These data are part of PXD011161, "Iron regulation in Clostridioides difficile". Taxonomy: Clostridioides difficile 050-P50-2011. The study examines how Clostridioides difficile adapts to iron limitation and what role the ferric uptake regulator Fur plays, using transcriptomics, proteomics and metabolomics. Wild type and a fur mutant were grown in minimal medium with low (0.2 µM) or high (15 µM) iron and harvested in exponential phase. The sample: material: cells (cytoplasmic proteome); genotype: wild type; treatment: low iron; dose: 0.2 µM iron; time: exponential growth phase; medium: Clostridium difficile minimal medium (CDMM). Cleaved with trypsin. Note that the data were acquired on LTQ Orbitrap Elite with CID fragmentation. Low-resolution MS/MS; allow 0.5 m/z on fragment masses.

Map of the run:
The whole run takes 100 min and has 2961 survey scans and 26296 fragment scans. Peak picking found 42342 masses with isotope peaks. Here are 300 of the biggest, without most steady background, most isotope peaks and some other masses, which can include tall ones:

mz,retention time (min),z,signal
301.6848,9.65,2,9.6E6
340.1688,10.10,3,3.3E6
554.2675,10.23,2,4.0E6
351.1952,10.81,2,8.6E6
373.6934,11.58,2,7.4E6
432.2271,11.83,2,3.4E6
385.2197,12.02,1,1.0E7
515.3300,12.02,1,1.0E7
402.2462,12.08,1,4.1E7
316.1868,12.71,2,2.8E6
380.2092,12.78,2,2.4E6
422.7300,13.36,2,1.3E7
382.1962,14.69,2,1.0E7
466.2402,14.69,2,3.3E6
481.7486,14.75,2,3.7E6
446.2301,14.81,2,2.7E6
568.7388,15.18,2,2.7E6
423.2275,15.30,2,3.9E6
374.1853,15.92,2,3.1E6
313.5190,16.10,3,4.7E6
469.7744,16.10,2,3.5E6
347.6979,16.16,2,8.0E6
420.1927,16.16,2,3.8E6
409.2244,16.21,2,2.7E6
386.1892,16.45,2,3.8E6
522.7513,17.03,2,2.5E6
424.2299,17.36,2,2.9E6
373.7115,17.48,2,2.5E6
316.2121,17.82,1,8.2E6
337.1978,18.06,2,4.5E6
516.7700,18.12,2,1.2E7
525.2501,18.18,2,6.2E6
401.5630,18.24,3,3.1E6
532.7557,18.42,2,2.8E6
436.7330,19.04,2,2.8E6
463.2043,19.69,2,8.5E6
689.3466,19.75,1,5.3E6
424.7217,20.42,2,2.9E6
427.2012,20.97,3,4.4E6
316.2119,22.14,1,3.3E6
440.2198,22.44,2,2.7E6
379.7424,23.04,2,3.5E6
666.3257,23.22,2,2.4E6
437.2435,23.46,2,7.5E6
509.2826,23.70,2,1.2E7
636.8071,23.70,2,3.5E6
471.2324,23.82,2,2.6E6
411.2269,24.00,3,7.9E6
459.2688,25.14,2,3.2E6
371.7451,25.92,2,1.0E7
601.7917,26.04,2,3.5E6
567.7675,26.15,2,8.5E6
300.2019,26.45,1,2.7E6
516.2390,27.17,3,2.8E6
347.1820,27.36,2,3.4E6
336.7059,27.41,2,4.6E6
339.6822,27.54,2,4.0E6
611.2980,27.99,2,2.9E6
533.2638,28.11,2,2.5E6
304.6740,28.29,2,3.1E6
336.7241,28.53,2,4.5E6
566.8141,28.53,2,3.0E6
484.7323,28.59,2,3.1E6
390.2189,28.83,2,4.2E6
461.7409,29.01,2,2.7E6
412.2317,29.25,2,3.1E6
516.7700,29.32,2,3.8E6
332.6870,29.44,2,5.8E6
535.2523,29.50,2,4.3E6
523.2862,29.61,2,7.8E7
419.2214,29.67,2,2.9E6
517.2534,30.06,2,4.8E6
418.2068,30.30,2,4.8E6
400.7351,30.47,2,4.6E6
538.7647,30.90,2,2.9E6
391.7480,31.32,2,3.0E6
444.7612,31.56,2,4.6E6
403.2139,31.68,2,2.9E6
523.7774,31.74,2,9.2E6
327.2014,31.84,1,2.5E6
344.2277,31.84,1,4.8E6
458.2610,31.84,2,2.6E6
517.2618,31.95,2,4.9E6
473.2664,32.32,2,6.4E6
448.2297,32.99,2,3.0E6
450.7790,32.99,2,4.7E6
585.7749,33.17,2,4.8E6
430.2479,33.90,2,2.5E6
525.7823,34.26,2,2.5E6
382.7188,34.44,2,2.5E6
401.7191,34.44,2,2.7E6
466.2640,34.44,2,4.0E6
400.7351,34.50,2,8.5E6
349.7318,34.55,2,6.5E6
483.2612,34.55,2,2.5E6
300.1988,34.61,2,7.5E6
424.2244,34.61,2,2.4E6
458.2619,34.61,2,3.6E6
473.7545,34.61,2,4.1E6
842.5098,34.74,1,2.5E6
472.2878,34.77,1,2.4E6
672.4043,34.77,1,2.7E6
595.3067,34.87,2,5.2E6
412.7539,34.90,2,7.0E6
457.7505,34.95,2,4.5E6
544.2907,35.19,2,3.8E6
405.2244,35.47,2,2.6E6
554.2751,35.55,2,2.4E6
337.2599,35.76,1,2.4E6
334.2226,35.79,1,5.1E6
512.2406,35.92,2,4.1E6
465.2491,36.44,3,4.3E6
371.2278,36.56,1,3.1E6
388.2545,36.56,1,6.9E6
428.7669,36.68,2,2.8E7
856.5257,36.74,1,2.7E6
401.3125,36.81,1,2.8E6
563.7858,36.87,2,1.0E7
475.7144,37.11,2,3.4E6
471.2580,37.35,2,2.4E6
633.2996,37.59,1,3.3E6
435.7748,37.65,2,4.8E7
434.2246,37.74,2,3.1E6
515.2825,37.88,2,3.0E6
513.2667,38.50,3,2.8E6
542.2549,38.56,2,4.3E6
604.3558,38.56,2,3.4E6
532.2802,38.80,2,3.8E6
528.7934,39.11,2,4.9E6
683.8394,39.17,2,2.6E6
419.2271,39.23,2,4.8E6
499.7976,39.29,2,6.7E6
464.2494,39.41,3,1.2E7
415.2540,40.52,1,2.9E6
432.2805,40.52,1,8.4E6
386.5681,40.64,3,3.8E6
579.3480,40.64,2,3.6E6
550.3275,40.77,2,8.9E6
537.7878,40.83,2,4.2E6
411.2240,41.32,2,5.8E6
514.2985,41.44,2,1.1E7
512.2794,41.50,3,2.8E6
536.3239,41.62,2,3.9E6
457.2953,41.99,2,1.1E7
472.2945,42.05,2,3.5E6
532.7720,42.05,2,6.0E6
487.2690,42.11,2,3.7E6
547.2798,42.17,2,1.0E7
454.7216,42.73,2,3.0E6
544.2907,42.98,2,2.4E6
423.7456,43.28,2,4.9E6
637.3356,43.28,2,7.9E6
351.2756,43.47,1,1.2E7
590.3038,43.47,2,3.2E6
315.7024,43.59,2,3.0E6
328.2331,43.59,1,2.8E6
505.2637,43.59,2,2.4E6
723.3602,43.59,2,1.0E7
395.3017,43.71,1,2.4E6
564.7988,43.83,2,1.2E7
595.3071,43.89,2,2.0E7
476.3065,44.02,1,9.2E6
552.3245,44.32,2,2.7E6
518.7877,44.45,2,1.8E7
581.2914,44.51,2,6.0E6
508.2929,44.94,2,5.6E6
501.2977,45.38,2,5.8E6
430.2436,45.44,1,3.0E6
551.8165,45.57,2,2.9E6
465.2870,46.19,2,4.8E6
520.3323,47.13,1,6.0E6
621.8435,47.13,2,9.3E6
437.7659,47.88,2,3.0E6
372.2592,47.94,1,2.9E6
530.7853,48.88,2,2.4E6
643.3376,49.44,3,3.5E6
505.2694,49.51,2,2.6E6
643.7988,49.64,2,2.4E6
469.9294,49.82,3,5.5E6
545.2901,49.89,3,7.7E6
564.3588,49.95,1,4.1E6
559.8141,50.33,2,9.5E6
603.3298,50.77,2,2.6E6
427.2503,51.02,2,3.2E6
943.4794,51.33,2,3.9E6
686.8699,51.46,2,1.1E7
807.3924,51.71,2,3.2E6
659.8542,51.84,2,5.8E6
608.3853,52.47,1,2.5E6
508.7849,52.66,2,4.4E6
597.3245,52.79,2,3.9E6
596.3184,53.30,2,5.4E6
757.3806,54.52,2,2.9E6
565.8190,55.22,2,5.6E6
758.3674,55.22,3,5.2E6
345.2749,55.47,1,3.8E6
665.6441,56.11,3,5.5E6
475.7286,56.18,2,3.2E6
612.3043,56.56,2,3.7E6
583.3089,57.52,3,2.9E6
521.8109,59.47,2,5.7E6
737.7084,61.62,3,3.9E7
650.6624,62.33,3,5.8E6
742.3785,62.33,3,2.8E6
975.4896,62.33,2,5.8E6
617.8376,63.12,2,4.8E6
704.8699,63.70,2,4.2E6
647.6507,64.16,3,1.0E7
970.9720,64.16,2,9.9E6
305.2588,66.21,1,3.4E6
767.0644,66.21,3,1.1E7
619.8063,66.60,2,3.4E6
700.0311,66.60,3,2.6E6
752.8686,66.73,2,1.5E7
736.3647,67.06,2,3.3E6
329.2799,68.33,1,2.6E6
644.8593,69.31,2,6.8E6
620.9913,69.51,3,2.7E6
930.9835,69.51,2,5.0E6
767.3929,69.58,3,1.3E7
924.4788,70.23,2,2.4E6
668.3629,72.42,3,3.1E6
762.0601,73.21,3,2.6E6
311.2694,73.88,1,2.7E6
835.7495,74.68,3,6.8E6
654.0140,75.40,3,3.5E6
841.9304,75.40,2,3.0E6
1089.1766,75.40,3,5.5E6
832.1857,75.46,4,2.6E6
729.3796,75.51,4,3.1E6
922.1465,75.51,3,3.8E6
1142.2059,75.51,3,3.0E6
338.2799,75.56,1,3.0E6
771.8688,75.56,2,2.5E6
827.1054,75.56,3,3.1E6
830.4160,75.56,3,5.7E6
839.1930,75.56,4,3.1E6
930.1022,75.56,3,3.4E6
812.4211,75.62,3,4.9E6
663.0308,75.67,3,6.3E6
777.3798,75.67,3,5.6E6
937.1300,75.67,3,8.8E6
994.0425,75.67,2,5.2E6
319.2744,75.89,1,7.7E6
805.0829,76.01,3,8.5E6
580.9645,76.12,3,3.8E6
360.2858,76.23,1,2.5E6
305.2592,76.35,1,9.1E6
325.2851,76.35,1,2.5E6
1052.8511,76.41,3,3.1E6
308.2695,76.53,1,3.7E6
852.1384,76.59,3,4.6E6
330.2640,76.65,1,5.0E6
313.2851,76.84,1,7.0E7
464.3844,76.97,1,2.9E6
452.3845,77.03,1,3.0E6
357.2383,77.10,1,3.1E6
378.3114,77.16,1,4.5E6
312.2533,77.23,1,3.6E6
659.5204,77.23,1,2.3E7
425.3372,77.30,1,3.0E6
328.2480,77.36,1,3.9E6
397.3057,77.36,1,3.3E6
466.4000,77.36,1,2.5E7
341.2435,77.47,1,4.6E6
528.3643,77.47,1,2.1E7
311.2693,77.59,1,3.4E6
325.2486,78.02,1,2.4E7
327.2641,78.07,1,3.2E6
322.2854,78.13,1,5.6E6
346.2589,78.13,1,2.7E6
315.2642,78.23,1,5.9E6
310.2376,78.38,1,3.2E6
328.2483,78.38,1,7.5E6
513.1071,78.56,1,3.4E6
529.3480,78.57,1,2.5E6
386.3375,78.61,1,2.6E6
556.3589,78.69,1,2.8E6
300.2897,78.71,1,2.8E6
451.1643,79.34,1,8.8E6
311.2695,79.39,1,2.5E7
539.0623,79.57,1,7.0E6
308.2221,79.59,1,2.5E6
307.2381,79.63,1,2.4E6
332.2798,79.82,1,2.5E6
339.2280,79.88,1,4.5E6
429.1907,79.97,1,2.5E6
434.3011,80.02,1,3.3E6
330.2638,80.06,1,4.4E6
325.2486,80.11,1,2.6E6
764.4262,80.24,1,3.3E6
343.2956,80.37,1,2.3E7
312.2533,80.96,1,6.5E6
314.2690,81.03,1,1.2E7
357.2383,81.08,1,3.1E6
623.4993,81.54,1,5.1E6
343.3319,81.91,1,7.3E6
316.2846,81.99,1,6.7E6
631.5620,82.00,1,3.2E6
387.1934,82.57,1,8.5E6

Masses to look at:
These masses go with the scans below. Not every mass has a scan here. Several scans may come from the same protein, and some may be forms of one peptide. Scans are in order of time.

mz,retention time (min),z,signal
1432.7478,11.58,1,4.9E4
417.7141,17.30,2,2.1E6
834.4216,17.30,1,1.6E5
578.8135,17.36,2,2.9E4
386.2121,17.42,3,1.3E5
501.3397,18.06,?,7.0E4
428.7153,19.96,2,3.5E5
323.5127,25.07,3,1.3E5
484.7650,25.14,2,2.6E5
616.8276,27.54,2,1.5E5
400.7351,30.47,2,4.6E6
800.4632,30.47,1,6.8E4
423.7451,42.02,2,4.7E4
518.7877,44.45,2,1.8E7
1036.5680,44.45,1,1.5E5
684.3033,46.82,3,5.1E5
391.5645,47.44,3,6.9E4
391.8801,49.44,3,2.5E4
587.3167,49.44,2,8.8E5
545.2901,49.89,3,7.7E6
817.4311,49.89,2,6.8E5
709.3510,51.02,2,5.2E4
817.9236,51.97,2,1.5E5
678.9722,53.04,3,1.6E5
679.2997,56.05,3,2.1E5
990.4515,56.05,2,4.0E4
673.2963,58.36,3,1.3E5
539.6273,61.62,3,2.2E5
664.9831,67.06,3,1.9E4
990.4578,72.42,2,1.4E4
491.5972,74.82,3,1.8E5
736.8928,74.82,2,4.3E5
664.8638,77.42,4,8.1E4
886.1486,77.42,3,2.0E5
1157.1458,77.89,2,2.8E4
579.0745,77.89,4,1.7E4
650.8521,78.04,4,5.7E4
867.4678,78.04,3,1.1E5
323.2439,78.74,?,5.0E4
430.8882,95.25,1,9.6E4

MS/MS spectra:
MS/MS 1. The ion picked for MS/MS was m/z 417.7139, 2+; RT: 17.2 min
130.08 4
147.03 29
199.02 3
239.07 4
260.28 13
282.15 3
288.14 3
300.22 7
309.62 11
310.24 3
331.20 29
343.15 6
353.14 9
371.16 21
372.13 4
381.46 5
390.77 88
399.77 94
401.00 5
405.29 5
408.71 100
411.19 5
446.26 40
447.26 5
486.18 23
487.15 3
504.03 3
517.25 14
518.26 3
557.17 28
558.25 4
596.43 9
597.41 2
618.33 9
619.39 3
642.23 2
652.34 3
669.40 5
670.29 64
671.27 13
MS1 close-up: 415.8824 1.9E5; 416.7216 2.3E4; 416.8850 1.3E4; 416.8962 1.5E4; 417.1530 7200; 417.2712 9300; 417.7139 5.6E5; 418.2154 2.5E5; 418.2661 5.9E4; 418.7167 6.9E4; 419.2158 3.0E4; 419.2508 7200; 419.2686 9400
Fragment annotation: {"147.03": "y1 +K", "260.28": "y2 +I", "331.20": "y3 +A", "446.26": "y4 +D", "517.25": "y5 +A", "618.33": "y6 +T", "309.62": "y6++", "353.14": "y7++ +S", "504.03": "b5", "130.08": "y1-NH3", "199.02": "b2-H2O", "300.22": "b3-H2O", "371.16": "b4-H2O", "486.18": "b5-H2O", "557.17": "b6-H2O", "670.29": "b7-H2O", "408.71": "p-H2O++", "372.13": "b4-H2O isotope", "447.26": "y4 isotope", "487.15": "b5-H2O isotope", "518.26": "y5 isotope", "558.25": "b6-H2O isotope", "619.39": "y6 isotope", "671.27": "b7-H2O isotope"}
Candidate: ESTADAIK
Certainty: 99%

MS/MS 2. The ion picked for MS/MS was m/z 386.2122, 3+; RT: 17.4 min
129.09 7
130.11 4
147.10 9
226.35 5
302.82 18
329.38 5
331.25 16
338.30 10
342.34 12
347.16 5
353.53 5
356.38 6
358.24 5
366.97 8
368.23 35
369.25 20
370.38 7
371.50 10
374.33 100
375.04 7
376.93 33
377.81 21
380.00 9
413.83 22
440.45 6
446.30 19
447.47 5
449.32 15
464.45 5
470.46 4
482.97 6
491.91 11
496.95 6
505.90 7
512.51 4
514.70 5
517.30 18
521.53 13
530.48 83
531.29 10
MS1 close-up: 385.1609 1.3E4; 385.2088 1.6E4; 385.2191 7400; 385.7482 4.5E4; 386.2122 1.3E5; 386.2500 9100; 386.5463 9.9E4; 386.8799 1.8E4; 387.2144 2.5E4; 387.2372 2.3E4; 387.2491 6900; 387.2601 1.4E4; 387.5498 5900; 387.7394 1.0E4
Against scan 1, this peptide measures about 322.20 Da heavier. Shared peaks include scan 1's y1, y3, y4 and y5.
Fragment annotation: {"147.10": "y1 +K", "331.25": "y3 +AI", "446.30": "y4 +D", "517.30": "y5 +A", "530.48": "y10++", "356.38": "b7++", "413.83": "b8++ +D", "449.32": "b9++ +A", "505.90": "b10++ +I", "129.09": "y1-H2O", "447.47": "y4 isotope"}
Candidate: PPKESTADAIK
Certainty: 99%

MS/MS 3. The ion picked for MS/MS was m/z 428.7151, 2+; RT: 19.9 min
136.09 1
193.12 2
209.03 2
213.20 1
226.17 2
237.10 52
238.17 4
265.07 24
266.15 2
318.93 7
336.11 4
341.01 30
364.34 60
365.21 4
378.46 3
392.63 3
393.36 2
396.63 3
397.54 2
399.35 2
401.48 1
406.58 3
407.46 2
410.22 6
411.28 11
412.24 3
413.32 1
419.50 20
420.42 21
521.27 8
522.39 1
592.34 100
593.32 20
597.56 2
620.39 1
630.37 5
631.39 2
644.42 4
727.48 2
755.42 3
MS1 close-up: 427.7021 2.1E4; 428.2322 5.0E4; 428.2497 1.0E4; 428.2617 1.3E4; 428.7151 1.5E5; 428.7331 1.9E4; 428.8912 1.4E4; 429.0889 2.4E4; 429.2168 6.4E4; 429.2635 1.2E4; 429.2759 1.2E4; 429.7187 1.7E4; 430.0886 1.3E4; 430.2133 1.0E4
Fragment annotation: {"521.27": "y4", "592.34": "y5 +A", "755.42": "y6 +Y", "265.07": "b2 +TY", "336.11": "b3 +A", "237.10": "a2", "419.50": "p-H2O++", "136.09": "Y immonium", "522.39": "y4 isotope", "593.32": "y5 isotope"}
Candidate: TYANM[+15.9949]IK
Certainty: 99%

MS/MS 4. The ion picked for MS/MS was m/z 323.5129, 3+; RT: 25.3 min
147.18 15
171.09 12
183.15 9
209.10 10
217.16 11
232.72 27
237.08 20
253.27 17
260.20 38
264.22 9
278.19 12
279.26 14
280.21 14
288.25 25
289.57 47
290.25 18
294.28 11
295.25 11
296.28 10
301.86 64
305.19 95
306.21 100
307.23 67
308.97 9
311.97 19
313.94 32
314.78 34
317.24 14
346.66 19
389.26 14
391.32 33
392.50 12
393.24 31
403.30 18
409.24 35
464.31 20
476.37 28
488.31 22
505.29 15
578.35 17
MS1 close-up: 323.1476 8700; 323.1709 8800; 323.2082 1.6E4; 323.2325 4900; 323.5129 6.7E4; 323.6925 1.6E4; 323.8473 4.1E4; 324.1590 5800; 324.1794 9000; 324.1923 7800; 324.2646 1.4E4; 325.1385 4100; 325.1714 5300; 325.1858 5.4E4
Fragment annotation: {"147.18": "y1 +K", "260.20": "y2 +I", "391.32": "y3 +M", "505.29": "y4 +N", "253.27": "y4++", "393.24": "b3 +KTY", "464.31": "b4 +A", "232.72": "b4++", "578.35": "b5 +N", "289.57": "b5++", "488.31": "y4-NH3", "392.50": "y3 isotope"}
Candidate: KTYANMIK
Certainty: 99%

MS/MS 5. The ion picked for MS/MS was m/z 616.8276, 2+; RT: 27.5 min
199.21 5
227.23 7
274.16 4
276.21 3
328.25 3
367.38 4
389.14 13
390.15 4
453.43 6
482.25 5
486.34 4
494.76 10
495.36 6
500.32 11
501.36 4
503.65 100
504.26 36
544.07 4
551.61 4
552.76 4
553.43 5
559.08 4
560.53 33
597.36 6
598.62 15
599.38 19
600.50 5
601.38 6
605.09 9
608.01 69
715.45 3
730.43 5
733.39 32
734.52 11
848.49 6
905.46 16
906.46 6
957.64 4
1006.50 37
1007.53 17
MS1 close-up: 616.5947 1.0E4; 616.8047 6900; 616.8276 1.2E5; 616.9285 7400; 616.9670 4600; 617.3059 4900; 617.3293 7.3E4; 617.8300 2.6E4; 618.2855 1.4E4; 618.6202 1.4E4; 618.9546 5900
Fragment annotation: {"276.21": "y2 +TR", "733.39": "y6", "848.49": "y7 +D", "905.46": "y8 +G", "453.43": "y8++", "1006.50": "y9 +T", "503.65": "y9++", "560.53": "y10++ +L", "227.23": "b2 +IL", "328.25": "b3 +T", "500.32": "b5 +GD", "730.43": "b7 +N[+0.9840]D", "957.64": "b9 +KV", "486.34": "y4-NH3", "601.38": "y5-NH3", "715.45": "y6-H2O", "494.76": "y9-H2O++", "482.25": "b5-H2O", "597.36": "b6-H2O", "199.21": "a2", "608.01": "p-H2O++", "501.36": "b5 isotope", "734.52": "y6 isotope", "906.46": "y8 isotope", "1007.53": "y9 isotope"}
Candidate: ILTGDN[+0.9840]DKVTR
Certainty: 80%

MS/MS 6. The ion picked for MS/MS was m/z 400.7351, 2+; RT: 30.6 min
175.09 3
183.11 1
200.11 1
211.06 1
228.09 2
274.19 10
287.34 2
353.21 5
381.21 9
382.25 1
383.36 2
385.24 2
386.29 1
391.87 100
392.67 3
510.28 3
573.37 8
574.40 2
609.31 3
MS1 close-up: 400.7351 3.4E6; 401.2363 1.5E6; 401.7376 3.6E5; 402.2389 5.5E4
Fragment annotation: {"175.09": "y1 +R", "274.19": "y2 +V", "573.37": "y5 +GLE", "287.34": "y5++", "385.24": "y3-H2O", "381.21": "b4-NH3", "510.28": "b5-NH3", "609.31": "b6-NH3", "391.87": "p-H2O++", "382.25": "b4-NH3 isotope", "574.40": "y5 isotope"}
Candidate: QVGLEVR
Certainty: 95%

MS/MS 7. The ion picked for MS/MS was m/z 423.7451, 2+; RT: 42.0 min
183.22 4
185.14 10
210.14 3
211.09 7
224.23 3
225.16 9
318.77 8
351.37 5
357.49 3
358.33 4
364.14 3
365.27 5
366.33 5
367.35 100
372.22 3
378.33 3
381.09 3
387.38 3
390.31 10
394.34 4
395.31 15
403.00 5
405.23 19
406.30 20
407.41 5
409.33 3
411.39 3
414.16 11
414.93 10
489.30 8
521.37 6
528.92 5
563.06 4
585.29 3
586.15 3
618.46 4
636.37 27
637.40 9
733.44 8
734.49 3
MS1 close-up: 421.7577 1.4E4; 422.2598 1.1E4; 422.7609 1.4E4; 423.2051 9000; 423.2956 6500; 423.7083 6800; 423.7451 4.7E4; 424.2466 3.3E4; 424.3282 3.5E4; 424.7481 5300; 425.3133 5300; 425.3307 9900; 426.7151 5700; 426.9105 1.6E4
Fragment annotation: {"390.31": "y3 +QSR", "489.30": "y4 +V", "636.37": "y5 +F", "318.77": "y5++", "733.44": "y6 +P", "367.35": "y6++", "211.09": "b2 +LP", "358.33": "b3 +F", "585.29": "b5 +VQ", "372.22": "y3-H2O", "618.46": "y5-H2O", "183.22": "a2", "637.40": "y5 isotope", "734.49": "y6 isotope"}
Candidate: LPFVQSR
Certainty: 99%

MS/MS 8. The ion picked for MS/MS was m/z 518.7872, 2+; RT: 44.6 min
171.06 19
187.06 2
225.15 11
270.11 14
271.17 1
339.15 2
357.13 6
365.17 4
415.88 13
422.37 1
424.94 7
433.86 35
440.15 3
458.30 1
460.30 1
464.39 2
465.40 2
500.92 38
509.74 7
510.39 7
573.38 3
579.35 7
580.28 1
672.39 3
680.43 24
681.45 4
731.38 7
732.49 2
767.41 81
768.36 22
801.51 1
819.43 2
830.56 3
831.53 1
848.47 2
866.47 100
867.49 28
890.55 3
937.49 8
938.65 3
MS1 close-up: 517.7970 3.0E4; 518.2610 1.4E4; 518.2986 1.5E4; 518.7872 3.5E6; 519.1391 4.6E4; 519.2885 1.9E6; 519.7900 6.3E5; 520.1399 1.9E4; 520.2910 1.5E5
Fragment annotation: {"365.17": "y3 +FAK", "464.39": "y4 +V", "579.35": "y5 +D", "680.43": "y6 +T", "767.41": "y7 +S", "866.47": "y8 +V", "433.86": "y8++", "937.49": "y9 +A", "171.06": "b2 +VA", "270.11": "b3 +V", "357.13": "b4 +S", "458.30": "b5 +T", "573.38": "b6 +D", "672.39": "b7 +V", "819.43": "b8 +F", "890.55": "b9 +A", "440.15": "b5-H2O", "509.74": "p-H2O++", "580.28": "y5 isotope", "681.45": "y6 isotope", "768.36": "y7 isotope", "867.49": "y8 isotope", "938.65": "y9 isotope"}
Candidate: VAVSTDVFAK
Certainty: 99%

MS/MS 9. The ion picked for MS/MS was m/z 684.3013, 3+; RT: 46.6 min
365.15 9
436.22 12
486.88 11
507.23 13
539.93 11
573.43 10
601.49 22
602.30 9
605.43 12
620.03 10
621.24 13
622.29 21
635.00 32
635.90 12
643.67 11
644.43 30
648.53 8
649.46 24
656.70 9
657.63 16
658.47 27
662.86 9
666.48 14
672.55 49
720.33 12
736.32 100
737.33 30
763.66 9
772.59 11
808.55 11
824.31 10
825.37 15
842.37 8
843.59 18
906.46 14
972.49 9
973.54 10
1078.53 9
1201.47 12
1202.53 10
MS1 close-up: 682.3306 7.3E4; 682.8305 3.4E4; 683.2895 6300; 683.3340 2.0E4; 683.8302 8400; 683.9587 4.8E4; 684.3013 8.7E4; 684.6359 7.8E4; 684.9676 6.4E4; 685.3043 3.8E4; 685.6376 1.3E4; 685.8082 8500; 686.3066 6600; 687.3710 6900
Fragment annotation: {"365.15": "y3 +AM[+15.9949]K", "436.22": "y4 +A", "507.23": "y5 +A", "622.29": "y6 +D", "736.32": "y7 +N", "906.46": "y9 +GI", "1078.53": "y11 +GD", "539.93": "y11++", "605.43": "y12++ +M", "842.37": "b8", "973.54": "b9 +M", "573.43": "b11++ +GD", "658.47": "b13++ +GI", "808.55": "b16++ +NDA", "621.24": "b6-NH3", "824.31": "b8-H2O", "825.37": "b8-NH3", "649.46": "b13-H2O++", "737.33": "y7 isotope"}
Candidate: ENGHTVGFMGDGINDAAAM[+15.9949]K
Certainty: 90%

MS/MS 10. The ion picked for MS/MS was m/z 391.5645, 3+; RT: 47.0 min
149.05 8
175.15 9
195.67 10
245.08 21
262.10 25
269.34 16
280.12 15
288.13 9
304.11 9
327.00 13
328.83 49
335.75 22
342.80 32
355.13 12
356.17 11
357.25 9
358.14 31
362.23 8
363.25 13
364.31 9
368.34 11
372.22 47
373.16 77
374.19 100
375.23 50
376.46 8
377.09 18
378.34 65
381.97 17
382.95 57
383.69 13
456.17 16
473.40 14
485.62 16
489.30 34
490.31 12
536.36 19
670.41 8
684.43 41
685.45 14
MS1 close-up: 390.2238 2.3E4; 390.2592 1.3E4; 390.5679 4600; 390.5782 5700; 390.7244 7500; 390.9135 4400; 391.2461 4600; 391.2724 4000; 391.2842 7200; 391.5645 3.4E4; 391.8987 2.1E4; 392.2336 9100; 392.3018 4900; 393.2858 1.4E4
Fragment annotation: {"175.15": "y1 +R", "262.10": "y2 +S", "195.67": "y3++ +Q", "489.30": "y4 +V", "536.36": "y9++", "358.14": "y9+++", "269.34": "b5++", "684.43": "b6 +F", "342.80": "b6++", "456.17": "b8++ +VQ", "245.08": "y2-NH3 or y4++", "490.31": "y4 isotope", "685.45": "b6 isotope"}
Candidate: TPKLPFVQSR
Certainty: 99%

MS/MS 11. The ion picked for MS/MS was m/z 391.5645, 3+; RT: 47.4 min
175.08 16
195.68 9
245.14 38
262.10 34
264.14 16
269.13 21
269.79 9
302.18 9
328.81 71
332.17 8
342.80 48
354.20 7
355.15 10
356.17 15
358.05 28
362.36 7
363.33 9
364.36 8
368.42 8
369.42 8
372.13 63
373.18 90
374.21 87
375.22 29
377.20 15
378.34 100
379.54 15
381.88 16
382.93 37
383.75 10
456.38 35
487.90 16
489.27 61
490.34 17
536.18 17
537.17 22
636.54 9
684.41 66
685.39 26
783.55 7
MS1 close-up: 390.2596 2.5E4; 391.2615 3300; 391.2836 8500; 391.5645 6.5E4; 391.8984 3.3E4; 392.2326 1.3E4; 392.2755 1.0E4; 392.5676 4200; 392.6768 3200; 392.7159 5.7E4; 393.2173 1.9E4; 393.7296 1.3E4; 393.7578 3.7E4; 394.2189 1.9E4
Same precursor as scan 10 and at about the same time. Recurring here: that scan's b6, b6++, b8++, y1, y2, y3++, y4 and y9++.
Fragment annotation: {"175.08": "y1 +R", "262.10": "y2 +S", "195.68": "y3++ +Q", "489.27": "y4 +V", "487.90": "y8++", "536.18": "y9++ +P", "537.17": "b5", "269.13": "b5++", "684.41": "b6 +F", "342.80": "b6++", "783.55": "b7 +V", "456.38": "b8++ +Q", "373.18": "y3-NH3", "245.14": "y4++ or y2-NH3", "358.05": "y9+++ or y6-H2O++", "490.34": "y4 isotope", "685.39": "b6 isotope"}
Candidate: TPKLPFVQSR
Certainty: 99%

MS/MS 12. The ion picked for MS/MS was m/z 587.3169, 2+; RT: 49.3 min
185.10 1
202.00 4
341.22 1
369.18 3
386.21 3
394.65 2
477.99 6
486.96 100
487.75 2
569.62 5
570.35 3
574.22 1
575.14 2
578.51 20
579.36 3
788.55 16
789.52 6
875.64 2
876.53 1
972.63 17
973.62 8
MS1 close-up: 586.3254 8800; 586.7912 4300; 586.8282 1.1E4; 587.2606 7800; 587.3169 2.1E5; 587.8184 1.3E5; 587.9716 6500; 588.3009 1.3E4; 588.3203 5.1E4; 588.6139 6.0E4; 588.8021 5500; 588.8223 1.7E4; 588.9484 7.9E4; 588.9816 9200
Fragment annotation: {"788.55": "y8", "875.64": "y9 +S", "972.63": "y10 +P", "486.96": "y10++", "202.00": "b2 +SN", "386.21": "b4 +PS", "477.99": "y10-H2O++", "185.10": "b2-NH3", "369.18": "b4-NH3", "789.52": "y8 isotope", "876.53": "y9 isotope", "973.62": "y10 isotope"}
Candidate: SNPSPIGAFGVK
Certainty: 90%

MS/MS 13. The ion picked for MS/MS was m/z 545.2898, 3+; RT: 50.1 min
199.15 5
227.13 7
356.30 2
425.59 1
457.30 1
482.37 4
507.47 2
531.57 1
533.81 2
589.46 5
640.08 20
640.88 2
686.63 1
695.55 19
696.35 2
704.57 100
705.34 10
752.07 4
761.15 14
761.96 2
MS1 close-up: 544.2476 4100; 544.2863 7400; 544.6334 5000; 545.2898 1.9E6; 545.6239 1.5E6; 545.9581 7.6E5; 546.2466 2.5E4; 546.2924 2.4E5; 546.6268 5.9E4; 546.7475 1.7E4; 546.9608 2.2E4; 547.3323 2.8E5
Fragment annotation: {"482.37": "y8++", "589.46": "y10++ +VD", "640.08": "y11++ +T", "704.57": "y12++ +E", "761.15": "y13++ +L", "227.13": "b2 +IL", "356.30": "b3 +E", "695.55": "y12-H2O++", "752.07": "y13-H2O++", "199.15": "a2"}
Candidate: ILETVDNLNDKGFR
Certainty: 99%

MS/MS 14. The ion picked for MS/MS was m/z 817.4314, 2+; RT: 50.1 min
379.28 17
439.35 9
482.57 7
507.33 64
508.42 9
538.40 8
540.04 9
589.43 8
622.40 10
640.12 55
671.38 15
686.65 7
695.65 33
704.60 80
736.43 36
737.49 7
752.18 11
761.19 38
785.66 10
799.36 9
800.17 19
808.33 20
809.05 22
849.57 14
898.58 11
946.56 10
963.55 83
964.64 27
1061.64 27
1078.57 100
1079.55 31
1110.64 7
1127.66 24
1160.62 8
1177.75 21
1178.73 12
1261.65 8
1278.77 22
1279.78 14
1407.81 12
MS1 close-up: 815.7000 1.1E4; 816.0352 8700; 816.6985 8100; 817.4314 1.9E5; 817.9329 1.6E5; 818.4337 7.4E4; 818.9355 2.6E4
Same neutral mass as scan 13, in a different charge state and at about the same time. Shared peaks include that scan's y8++, y10++, y11++, y12++ and y13++.
Fragment annotation: {"379.28": "y3 +GFR", "507.33": "y4 +K", "622.40": "y5 +D", "736.43": "y6 +N", "849.57": "y7 +L", "963.55": "y8 +N", "482.57": "y8++", "1078.57": "y9 +D", "540.04": "y9++", "1177.75": "y10 +V", "589.43": "y10++", "1278.77": "y11 +T", "640.12": "y11++", "1407.81": "y12 +E", "704.60": "y12++", "761.19": "y13++ +L", "671.38": "b6", "898.58": "b8 +NL", "1127.66": "b10 +ND", "946.56": "y8-NH3", "1061.64": "y9-NH3", "1160.62": "y10-NH3", "1261.65": "y11-NH3", "695.65": "y12-H2O++", "752.18": "y13-H2O++", "439.35": "b4-H2O", "538.40": "b5-H2O", "1110.64": "b10-NH3", "808.33": "p-H2O++", "508.42": "y4 isotope", "737.49": "y6 isotope", "964.64": "y8 isotope", "1079.55": "y9 isotope", "1178.73": "y10 isotope", "1279.78": "y11 isotope"}
Candidate: ILETVDNLNDKGFR
Certainty: 99%

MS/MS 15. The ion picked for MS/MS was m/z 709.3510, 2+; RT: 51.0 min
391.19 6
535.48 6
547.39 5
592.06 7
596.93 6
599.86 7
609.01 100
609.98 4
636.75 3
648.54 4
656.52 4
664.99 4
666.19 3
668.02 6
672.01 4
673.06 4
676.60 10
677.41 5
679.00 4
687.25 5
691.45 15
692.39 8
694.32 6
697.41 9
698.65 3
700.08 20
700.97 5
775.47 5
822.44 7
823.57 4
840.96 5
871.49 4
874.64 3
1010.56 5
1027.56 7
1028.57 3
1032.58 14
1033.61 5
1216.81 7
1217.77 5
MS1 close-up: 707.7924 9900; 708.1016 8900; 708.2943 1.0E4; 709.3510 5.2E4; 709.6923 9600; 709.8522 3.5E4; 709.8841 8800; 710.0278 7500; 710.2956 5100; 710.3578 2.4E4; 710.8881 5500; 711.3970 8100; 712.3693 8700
Relative to scan 12, the neutral mass is about 244.07 Da heavier. Moved by the same mass, divided by the ion's charge: scan 12's y8 to 1032.58 (y10 here), y10 to 1216.81 (y12 here), y10++ to 609.01 (y12++ here).
Fragment annotation: {"391.19": "y3 +KDE", "547.39": "y5 +GV", "694.32": "y6 +F", "822.44": "y8 +GA", "1032.58": "y10 +PI", "1216.81": "y12 +PS", "609.01": "y12++", "871.49": "b9", "1027.56": "b11 +GV", "1010.56": "b11-NH3", "700.08": "p-H2O++", "823.57": "y8 isotope", "1028.57": "b11 isotope", "1033.61": "y10 isotope", "1217.77": "y12 isotope"}
Candidate: SNPSPIGAFGVKDE
Certainty: 99%

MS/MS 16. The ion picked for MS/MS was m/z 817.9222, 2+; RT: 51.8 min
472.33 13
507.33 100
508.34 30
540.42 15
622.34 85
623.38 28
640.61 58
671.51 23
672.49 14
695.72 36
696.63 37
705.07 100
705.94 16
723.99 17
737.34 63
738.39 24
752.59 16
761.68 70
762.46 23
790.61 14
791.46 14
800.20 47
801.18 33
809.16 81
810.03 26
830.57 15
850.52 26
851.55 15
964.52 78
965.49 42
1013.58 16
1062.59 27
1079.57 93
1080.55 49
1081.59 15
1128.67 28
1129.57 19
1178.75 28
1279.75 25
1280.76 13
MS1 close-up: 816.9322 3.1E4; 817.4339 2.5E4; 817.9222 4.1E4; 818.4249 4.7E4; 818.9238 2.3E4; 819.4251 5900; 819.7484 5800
Relative to scan 14, this peptide measures about 0.98 Da heavier. Recurring here: that scan's b6, y4, y5, y9++, y11++, y12++ and y13++.
Fragment annotation: {"507.33": "y4", "622.34": "y5 +D", "737.34": "y6 +N[+0.9840]", "850.52": "y7 +L", "964.52": "y8 +N", "1079.57": "y9 +D", "540.42": "y9++", "1178.75": "y10 +V", "1279.75": "y11 +T", "640.61": "y11++", "705.07": "y12++ +E", "761.68": "y13++ +L", "671.51": "b6", "1013.58": "b9 +NLN[+0.9840]", "1128.67": "b10 +D", "1062.59": "y9-NH3", "752.59": "y13-H2O++", "809.16": "p-H2O++", "508.34": "y4 isotope", "623.38": "y5 isotope", "738.39": "y6 isotope", "851.55": "y7 isotope", "965.49": "y8 isotope", "1080.55": "y9 isotope", "1129.57": "b10 isotope", "1280.76": "y11 isotope"}
Candidate: ILETVDNLN[+0.9840]DKGFR
Certainty: 99%

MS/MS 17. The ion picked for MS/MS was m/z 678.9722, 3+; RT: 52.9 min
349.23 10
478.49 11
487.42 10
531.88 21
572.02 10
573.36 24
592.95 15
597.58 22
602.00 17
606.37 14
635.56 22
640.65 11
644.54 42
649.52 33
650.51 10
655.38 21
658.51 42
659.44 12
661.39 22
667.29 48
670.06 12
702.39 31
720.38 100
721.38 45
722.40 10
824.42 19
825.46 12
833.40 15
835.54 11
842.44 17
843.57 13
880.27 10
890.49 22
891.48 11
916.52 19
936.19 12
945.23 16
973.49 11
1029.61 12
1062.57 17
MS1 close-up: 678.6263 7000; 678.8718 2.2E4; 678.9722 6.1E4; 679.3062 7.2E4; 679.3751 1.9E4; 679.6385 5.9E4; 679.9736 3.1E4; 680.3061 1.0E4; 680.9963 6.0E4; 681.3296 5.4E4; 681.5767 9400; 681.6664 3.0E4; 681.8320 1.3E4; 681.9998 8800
Against scan 9, the neutral mass is about 15.99 Da lighter. Shared peaks include that scan's b8, b9, b11++ and b13++. Shifted by that mass: scan 9's y3 to 349.23, y6 to 606.37, y7 to 720.38, y9 to 890.49, y11 to 1062.57.
Fragment annotation: {"349.23": "y3 +AMK", "606.37": "y6 +DAA", "720.38": "y7 +N", "833.40": "y8 +I", "890.49": "y9 +G", "1062.57": "y11 +GD", "531.88": "y11++", "597.58": "y12++ +M", "842.44": "b8", "973.49": "b9 +M", "487.42": "b9++", "573.36": "b11++ +GD", "602.00": "b12++ +G", "658.51": "b13++ +I", "702.39": "y7-H2O", "824.42": "b8-H2O", "592.95": "b12-H2O++", "649.52": "b13-H2O++", "721.38": "y7 isotope", "825.46": "b8-H2O isotope", "891.48": "y9 isotope"}
Candidate: ENGHTVGFMGDGINDAAAMK
Certainty: 90%

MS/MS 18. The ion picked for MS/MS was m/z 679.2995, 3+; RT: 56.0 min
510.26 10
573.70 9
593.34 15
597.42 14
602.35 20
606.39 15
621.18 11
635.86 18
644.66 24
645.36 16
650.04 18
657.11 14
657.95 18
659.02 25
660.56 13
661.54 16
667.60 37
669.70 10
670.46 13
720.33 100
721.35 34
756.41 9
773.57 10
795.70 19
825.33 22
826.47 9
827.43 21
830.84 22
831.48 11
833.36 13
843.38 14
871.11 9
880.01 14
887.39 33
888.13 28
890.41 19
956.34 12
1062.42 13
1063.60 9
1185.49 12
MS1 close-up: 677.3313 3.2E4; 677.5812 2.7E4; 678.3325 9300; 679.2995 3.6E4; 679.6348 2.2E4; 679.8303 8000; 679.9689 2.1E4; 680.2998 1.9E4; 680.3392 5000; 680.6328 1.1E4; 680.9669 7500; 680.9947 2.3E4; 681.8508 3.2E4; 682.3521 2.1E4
Compared with scan 17, the neutral mass is about 0.98 Da heavier. The peaks in common include that scan's b11++, b12++, y6, y7, y8, y9, y11 and y12++.
Fragment annotation: {"606.39": "y6", "720.33": "y7 +N", "833.36": "y8 +I", "890.41": "y9 +G", "1062.42": "y11 +GD", "597.42": "y12++ +M", "843.38": "b8", "573.70": "b11++ +MGD", "602.35": "b12++ +G", "659.02": "b13++ +I", "773.57": "b15++ +ND", "880.01": "b18++ +AAA", "887.39": "y18-H2O++", "621.18": "b6-H2O", "825.33": "b8-H2O", "956.34": "b9-H2O", "1185.49": "b12-H2O", "593.34": "b12-H2O++", "871.11": "b18-H2O++", "721.35": "y7 isotope", "826.47": "b8-H2O isotope", "1063.60": "y11 isotope"}
Candidate: EN[+0.9840]GHTVGFMGDGINDAAAMK
Certainty: 80%

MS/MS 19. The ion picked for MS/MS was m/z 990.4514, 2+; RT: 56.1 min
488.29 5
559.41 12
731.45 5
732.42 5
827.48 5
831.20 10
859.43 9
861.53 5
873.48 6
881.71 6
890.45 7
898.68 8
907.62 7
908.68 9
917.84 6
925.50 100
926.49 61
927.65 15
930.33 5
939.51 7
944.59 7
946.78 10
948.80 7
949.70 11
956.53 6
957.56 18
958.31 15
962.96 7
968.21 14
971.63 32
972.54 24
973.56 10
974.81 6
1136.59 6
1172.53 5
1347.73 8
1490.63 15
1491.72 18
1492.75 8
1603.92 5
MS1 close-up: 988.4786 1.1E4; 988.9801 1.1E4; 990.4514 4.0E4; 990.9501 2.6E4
Fragment annotation: {"488.29": "y4", "559.41": "y5 +A", "1347.73": "y12", "1491.72": "y14 +GS", "859.43": "y16++ +LL", "861.53": "b8", "1603.92": "b15-H2O"}
Candidate: N[+0.9840]M[+15.9949]LLGSDLEQMGDAELAR
Certainty: 45%
Alternative assignments: N[+0.9840]MLLGSDLEQM[+15.9949]GDAELAR (30%)

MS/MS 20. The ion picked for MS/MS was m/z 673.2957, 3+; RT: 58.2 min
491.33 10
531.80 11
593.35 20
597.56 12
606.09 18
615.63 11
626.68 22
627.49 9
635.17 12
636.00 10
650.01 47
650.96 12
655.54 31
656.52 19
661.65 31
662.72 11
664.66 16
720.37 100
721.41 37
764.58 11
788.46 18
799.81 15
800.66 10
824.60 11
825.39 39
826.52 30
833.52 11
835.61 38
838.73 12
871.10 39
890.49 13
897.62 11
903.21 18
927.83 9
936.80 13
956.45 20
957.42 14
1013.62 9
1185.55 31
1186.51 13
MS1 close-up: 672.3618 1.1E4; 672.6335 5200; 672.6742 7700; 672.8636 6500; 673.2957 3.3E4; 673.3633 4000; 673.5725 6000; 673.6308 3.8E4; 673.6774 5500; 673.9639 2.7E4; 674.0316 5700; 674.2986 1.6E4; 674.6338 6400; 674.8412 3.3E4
Compared with scan 17, this peptide measures about 17.03 Da lighter. The peaks in common include that scan's y7, y8, y9, y11++ and y12++. Moved by the same mass, divided by the ion's charge: that scan's b8 to 825.39, b9 to 956.45, b13++ to 650.01.
Fragment annotation: {"491.33": "y5", "720.37": "y7 +ND", "833.52": "y8 +I", "890.49": "y9 +G", "531.80": "y11++ +GD", "597.56": "y12++ +M", "825.39": "b8", "956.45": "b9 +M", "1185.55": "b12 +GDG", "650.01": "b13++ +I", "764.58": "b15++ +ND", "835.61": "b17++ +AA", "871.10": "b18++ +A", "593.35": "b12++ or a6", "799.81": "b16++ or y16++", "721.41": "y7 isotope", "957.42": "b9 isotope", "1186.51": "b12 isotope"}
Candidate: EN[-17.0265]GHTVGFMGDGINDAAAMK
Certainty: 50%

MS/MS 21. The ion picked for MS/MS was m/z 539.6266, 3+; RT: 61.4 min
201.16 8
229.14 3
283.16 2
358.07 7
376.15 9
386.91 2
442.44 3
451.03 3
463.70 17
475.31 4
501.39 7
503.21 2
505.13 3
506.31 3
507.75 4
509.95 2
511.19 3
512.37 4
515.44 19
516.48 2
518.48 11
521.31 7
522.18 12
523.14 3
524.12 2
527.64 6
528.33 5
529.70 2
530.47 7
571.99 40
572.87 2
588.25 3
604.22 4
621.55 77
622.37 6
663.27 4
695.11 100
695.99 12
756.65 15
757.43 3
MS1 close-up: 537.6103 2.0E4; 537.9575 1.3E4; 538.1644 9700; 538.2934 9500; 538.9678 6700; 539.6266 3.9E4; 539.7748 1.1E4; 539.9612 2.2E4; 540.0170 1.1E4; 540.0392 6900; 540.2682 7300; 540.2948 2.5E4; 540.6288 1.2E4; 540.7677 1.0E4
Fragment annotation: {"386.91": "y7++", "515.44": "y9++ +EQ", "571.99": "y10++ +L", "621.55": "y11++ +V", "695.11": "y12++ +M[+15.9949]", "463.70": "y12+++", "229.14": "b2 +DL", "376.15": "b3 +M[+15.9949]", "475.31": "b4 +V", "588.25": "b5 +L", "201.16": "a2"}
Candidate: DLM[+15.9949]VLEQGIIEGRK
Certainty: 99%

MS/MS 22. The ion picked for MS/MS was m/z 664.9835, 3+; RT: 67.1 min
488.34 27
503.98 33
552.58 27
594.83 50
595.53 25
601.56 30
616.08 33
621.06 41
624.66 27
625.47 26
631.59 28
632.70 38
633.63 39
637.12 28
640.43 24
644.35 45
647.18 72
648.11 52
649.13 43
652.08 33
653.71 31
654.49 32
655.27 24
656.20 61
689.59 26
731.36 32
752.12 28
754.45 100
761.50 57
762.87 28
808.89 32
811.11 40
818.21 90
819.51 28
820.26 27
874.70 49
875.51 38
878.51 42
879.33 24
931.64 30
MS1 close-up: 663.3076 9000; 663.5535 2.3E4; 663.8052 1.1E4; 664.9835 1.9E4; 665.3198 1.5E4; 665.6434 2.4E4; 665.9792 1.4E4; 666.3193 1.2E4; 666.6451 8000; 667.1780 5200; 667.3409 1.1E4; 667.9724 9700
Fragment annotation: -
Candidate: unassigned

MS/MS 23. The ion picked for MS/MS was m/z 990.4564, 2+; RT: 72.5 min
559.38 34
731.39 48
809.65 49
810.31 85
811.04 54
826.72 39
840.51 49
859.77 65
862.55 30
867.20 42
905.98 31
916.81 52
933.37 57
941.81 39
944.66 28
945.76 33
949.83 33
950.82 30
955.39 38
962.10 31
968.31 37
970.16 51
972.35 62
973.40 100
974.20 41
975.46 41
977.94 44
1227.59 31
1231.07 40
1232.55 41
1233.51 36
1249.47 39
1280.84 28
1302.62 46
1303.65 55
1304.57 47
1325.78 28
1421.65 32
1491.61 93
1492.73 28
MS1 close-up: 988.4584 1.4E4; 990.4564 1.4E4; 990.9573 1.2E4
Fragment annotation: {"559.38": "y5", "731.39": "y7 +GD", "862.55": "y8 +M", "1232.55": "y11 +LEQ", "1491.61": "y14 +GSD", "1249.47": "b11", "1421.65": "b13 +GD", "1233.51": "y11 isotope"}
Candidate: N[+0.9840]M[+15.9949]LLGSDLEQMGDAELAR
Certainty: 60%
Alternative assignments: NM[+15.9949]LLGSDLEQ[+0.9840]MGDAELAR (25%)

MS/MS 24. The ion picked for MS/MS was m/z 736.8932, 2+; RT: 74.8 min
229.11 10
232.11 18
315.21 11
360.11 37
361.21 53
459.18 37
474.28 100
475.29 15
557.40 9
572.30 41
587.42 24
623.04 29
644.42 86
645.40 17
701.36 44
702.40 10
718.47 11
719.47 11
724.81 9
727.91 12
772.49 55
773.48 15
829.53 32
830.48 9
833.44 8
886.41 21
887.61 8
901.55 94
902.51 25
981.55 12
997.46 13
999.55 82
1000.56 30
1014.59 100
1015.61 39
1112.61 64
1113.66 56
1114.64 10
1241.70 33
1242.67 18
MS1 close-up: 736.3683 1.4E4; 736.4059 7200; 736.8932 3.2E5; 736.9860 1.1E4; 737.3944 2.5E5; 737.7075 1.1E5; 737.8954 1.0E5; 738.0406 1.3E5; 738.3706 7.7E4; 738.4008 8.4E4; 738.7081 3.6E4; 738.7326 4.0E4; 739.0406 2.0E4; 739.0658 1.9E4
Fragment annotation: {"232.11": "y2 +GR", "361.21": "y3 +E", "474.28": "y4 +I", "587.42": "y5 +I", "644.42": "y6 +G", "772.49": "y7 +Q", "901.55": "y8 +E", "1014.59": "y9 +L", "1113.66": "y10 +V", "557.40": "y10++", "623.04": "y11++ +M", "229.11": "b2 +DL", "360.11": "b3 +M", "459.18": "b4 +V", "572.30": "b5 +L", "701.36": "b6 +E", "829.53": "b7 +Q", "886.41": "b8 +G", "999.55": "b9 +I", "1112.61": "b10 +I", "1241.70": "b11 +E", "997.46": "y9-NH3", "981.55": "b9-H2O", "727.91": "p-H2O++", "475.29": "y4 isotope", "645.40": "y6 isotope", "702.40": "b6 isotope", "773.48": "y7 isotope", "830.48": "b7 isotope", "887.61": "b8 isotope", "902.51": "y8 isotope", "1000.56": "b9 isotope", "1015.61": "y9 isotope", "1114.64": "y10 isotope", "1242.67": "b11 isotope"}
Candidate: DLMVLEQGIIEGR
Certainty: 99%

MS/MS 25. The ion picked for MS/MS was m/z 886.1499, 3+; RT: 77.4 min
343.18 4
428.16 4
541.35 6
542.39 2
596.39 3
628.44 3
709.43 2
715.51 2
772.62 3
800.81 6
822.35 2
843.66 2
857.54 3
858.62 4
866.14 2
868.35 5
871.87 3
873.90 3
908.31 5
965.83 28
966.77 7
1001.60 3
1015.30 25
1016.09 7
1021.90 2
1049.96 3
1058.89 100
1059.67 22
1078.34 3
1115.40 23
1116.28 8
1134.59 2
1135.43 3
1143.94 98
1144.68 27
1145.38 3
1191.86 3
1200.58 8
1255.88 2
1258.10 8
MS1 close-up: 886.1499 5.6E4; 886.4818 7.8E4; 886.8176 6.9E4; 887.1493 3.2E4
Fragment annotation: {"843.66": "y7", "1001.60": "y9 +SA", "772.62": "y14++", "822.35": "y15++ +V", "857.54": "y16++ +A", "908.31": "y17++ +T", "965.83": "y18++ +D", "1015.30": "y19++ +V", "1058.89": "y20++ +S", "1115.40": "y21++ +I", "1143.94": "y22++ +G", "428.16": "b5", "541.35": "b6 +I", "628.44": "b7 +S", "1078.34": "b22++", "1255.88": "b25++ +LLE", "709.43": "b8-H2O", "542.39": "b6 isotope"}
Candidate: AADIGISVDTAVDVAKESADIILLEK
Certainty: 99%

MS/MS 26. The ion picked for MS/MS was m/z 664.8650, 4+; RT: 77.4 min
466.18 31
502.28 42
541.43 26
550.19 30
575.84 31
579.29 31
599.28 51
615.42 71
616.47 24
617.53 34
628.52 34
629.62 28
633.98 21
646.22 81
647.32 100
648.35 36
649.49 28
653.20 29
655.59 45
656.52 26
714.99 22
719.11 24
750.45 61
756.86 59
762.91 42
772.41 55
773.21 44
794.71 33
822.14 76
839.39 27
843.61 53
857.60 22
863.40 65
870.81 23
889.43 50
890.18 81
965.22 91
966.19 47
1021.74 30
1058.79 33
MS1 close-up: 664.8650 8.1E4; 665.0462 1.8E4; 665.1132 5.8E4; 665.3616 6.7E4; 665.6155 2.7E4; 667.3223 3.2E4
Same neutral mass as scan 25, in a different charge state and at about the same time. Recurring here: that scan's b6, b7, y7, y14++, y15++, y16++ and y20++.
Fragment annotation: {"502.28": "y4", "615.42": "y5 +I", "843.61": "y7 +DI", "714.99": "y13++", "772.41": "y14++ +D", "822.14": "y15++ +V", "857.60": "y16++ +A", "1058.79": "y20++", "762.91": "y22+++ +GI", "541.43": "b6", "628.52": "b7 +S", "965.22": "b20++", "1021.74": "b21++ +I", "616.47": "y5 isotope"}
Candidate: AADIGISVDTAVDVAKESADIILLEK
Certainty: 90%

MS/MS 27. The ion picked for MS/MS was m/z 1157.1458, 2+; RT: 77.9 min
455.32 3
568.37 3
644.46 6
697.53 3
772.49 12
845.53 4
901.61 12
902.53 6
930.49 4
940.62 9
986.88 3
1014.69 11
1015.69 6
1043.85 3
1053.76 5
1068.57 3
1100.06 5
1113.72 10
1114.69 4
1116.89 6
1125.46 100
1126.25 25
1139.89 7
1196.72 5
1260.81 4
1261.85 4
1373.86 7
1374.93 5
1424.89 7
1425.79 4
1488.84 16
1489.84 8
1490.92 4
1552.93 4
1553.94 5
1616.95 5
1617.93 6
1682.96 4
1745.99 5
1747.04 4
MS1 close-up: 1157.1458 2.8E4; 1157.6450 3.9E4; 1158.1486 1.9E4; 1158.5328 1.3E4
Relative to scan 24, this peptide measures about 840.51 Da heavier. Recurring here: that scan's y6, y7, y8, y9 and y10.
Fragment annotation: {"644.46": "y6", "772.49": "y7 +Q", "901.61": "y8 +E", "1014.69": "y9 +L", "1113.72": "y10 +V", "1260.81": "y11 +M[+15.9949]", "1373.86": "y12 +L", "1488.84": "y13 +D", "1616.95": "y14 +K", "1745.99": "y15 +E", "455.32": "b4", "568.37": "b5 +L", "697.53": "b6 +E", "940.62": "b8 +KD", "1053.76": "b9 +L", "902.53": "y8 isotope", "1015.69": "y9 isotope", "1114.69": "y10 isotope", "1374.93": "y12 isotope", "1489.84": "y13 isotope", "1617.93": "y14 isotope", "1747.04": "y15 isotope"}
Candidate: DIILLEKDLM[+15.9949]VLEQGIIEGR
Certainty: 99%

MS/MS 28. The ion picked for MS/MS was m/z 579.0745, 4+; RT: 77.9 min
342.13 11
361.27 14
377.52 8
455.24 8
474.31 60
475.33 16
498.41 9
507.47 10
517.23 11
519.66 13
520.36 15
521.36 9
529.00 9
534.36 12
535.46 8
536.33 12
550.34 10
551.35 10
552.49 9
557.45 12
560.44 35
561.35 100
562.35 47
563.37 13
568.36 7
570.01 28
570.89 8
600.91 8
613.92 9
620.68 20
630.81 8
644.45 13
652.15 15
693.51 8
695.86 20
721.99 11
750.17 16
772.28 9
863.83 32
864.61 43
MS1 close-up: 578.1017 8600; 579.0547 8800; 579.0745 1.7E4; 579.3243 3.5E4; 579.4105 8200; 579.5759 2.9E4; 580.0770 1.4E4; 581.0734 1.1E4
Same neutral mass as scan 27, in a different charge state and at about the same time. Recurring here: scan 27's b4, b5 and y6.
Fragment annotation: {"361.27": "y3 +EGR", "474.31": "y4 +I", "644.45": "y6 +GI", "557.45": "y10++", "630.81": "y11++ +M[+15.9949]", "620.68": "y16+++", "342.13": "b3 +DII", "455.24": "b4 +L", "568.36": "b5 +L", "600.91": "b10++", "863.83": "b15++", "550.34": "b5-H2O", "475.33": "y4 isotope"}
Candidate: DIILLEKDLM[+15.9949]VLEQGIIEGR
Certainty: 99%

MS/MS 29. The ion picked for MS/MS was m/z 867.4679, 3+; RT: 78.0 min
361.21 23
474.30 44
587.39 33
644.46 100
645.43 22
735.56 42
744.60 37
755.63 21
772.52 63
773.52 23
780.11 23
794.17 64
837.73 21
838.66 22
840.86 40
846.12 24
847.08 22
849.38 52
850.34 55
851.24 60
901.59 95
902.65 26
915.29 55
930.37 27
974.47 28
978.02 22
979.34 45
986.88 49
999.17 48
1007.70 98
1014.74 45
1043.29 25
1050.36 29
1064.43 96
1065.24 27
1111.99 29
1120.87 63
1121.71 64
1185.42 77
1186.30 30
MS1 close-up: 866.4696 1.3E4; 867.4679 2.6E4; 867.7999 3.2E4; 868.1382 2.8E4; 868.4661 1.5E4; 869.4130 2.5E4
Relative to scan 27, the neutral mass is about 287.10 Da heavier. Shared peaks include that scan's y6, y7, y8 and y9.
Fragment annotation: {"361.21": "y3 +EGR", "474.30": "y4 +I", "587.39": "y5 +I", "644.46": "y6 +G", "772.52": "y7 +Q", "901.59": "y8 +E", "1014.74": "y9 +L", "930.37": "y16++", "986.88": "y17++ +L", "1043.29": "y18++ +I", "744.60": "b13++", "794.17": "b14++ +V", "850.34": "b15++ +L", "915.29": "b16++ +E", "979.34": "b17++ +Q", "1007.70": "b18++ +G", "1064.43": "b19++ +I", "1120.87": "b20++ +I", "1185.42": "b21++ +E", "735.56": "b13-H2O++", "645.43": "y6 isotope", "773.52": "y7 isotope", "902.65": "y8 isotope"}
Candidate: ESADIILLEKDLM[+15.9949]VLEQGIIEGR
Certainty: 99%

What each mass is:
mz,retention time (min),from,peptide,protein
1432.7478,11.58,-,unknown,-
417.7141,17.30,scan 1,ESTADAIK,mgtA
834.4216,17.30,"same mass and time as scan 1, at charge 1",ESTADAIK,mgtA
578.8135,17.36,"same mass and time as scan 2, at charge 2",PPKESTADAIK,mgtA
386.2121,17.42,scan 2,PPKESTADAIK,mgtA
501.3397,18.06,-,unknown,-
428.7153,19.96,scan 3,TYANM[+15.9949]IK,mgtA
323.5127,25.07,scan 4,KTYANMIK,mgtA
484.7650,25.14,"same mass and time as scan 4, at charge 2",KTYANMIK,mgtA
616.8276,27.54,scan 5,ILTGDN[+0.9840]DKVTR (uncertain),"mgtA, if the peptide is right"
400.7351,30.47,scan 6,QVGLEVR,mgtA
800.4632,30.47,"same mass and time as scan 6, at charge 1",QVGLEVR,mgtA
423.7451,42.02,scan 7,LPFVQSR,mgtA
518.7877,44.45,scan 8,VAVSTDVFAK,mgtA
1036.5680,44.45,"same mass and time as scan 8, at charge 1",VAVSTDVFAK,mgtA
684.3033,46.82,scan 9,ENGHTVGFMGDGINDAAAM[+15.9949]K,mgtA
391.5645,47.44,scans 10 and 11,TPKLPFVQSR,mgtA
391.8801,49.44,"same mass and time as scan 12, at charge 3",SNPSPIGAFGVK,mgtA
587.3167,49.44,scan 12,SNPSPIGAFGVK,mgtA
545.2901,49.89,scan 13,ILETVDNLNDKGFR,mgtA
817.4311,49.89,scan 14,ILETVDNLNDKGFR,mgtA
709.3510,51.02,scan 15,SNPSPIGAFGVKDE,mgtA
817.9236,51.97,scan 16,ILETVDNLN[+0.9840]DKGFR,mgtA
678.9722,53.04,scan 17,ENGHTVGFMGDGINDAAAMK,mgtA
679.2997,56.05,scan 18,EN[+0.9840]GHTVGFMGDGINDAAAMK (uncertain),"mgtA, if the peptide is right"
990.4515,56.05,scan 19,N[+0.9840]M[+15.9949]LLGSDLEQMGDAELAR (only a guess),"mgtA, if the peptide is right"
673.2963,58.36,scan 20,EN[-17.0265]GHTVGFMGDGINDAAAMK (uncertain),"mgtA, if the peptide is right"
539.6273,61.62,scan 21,DLM[+15.9949]VLEQGIIEGRK,mgtA
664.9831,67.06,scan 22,unknown,-
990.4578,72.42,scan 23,N[+0.9840]M[+15.9949]LLGSDLEQMGDAELAR (site uncertain),mgtA
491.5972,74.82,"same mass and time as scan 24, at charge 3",DLMVLEQGIIEGR,mgtA
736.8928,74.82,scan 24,DLMVLEQGIIEGR,mgtA
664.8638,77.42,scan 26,AADIGISVDTAVDVAKESADIILLEK,mgtA
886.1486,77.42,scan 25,AADIGISVDTAVDVAKESADIILLEK,mgtA
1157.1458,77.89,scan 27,DIILLEKDLM[+15.9949]VLEQGIIEGR,mgtA
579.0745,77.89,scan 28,DIILLEKDLM[+15.9949]VLEQGIIEGR,mgtA
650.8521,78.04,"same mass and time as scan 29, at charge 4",ESADIILLEKDLM[+15.9949]VLEQGIIEGR,mgtA
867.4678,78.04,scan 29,ESADIILLEKDLM[+15.9949]VLEQGIIEGR,mgtA
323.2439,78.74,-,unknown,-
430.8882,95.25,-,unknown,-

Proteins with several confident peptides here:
- Scans 1, 2, 3, 4, 6, 7, 8, 9, 10, 11, 12, 13, 14, 15, 16, 17, 21, 23, 24, 25, 26, 27, 28 and 29: 18 peptides of Magnesium-transporting ATPase, P-type 1 (mgtA, Q180M0). These scans cover residues 497-510, 518-531, 545-555, 581-615, 630-696 and 845-854 of its 921 residues. Scans 5, 18, 19 and 20 may belong here too.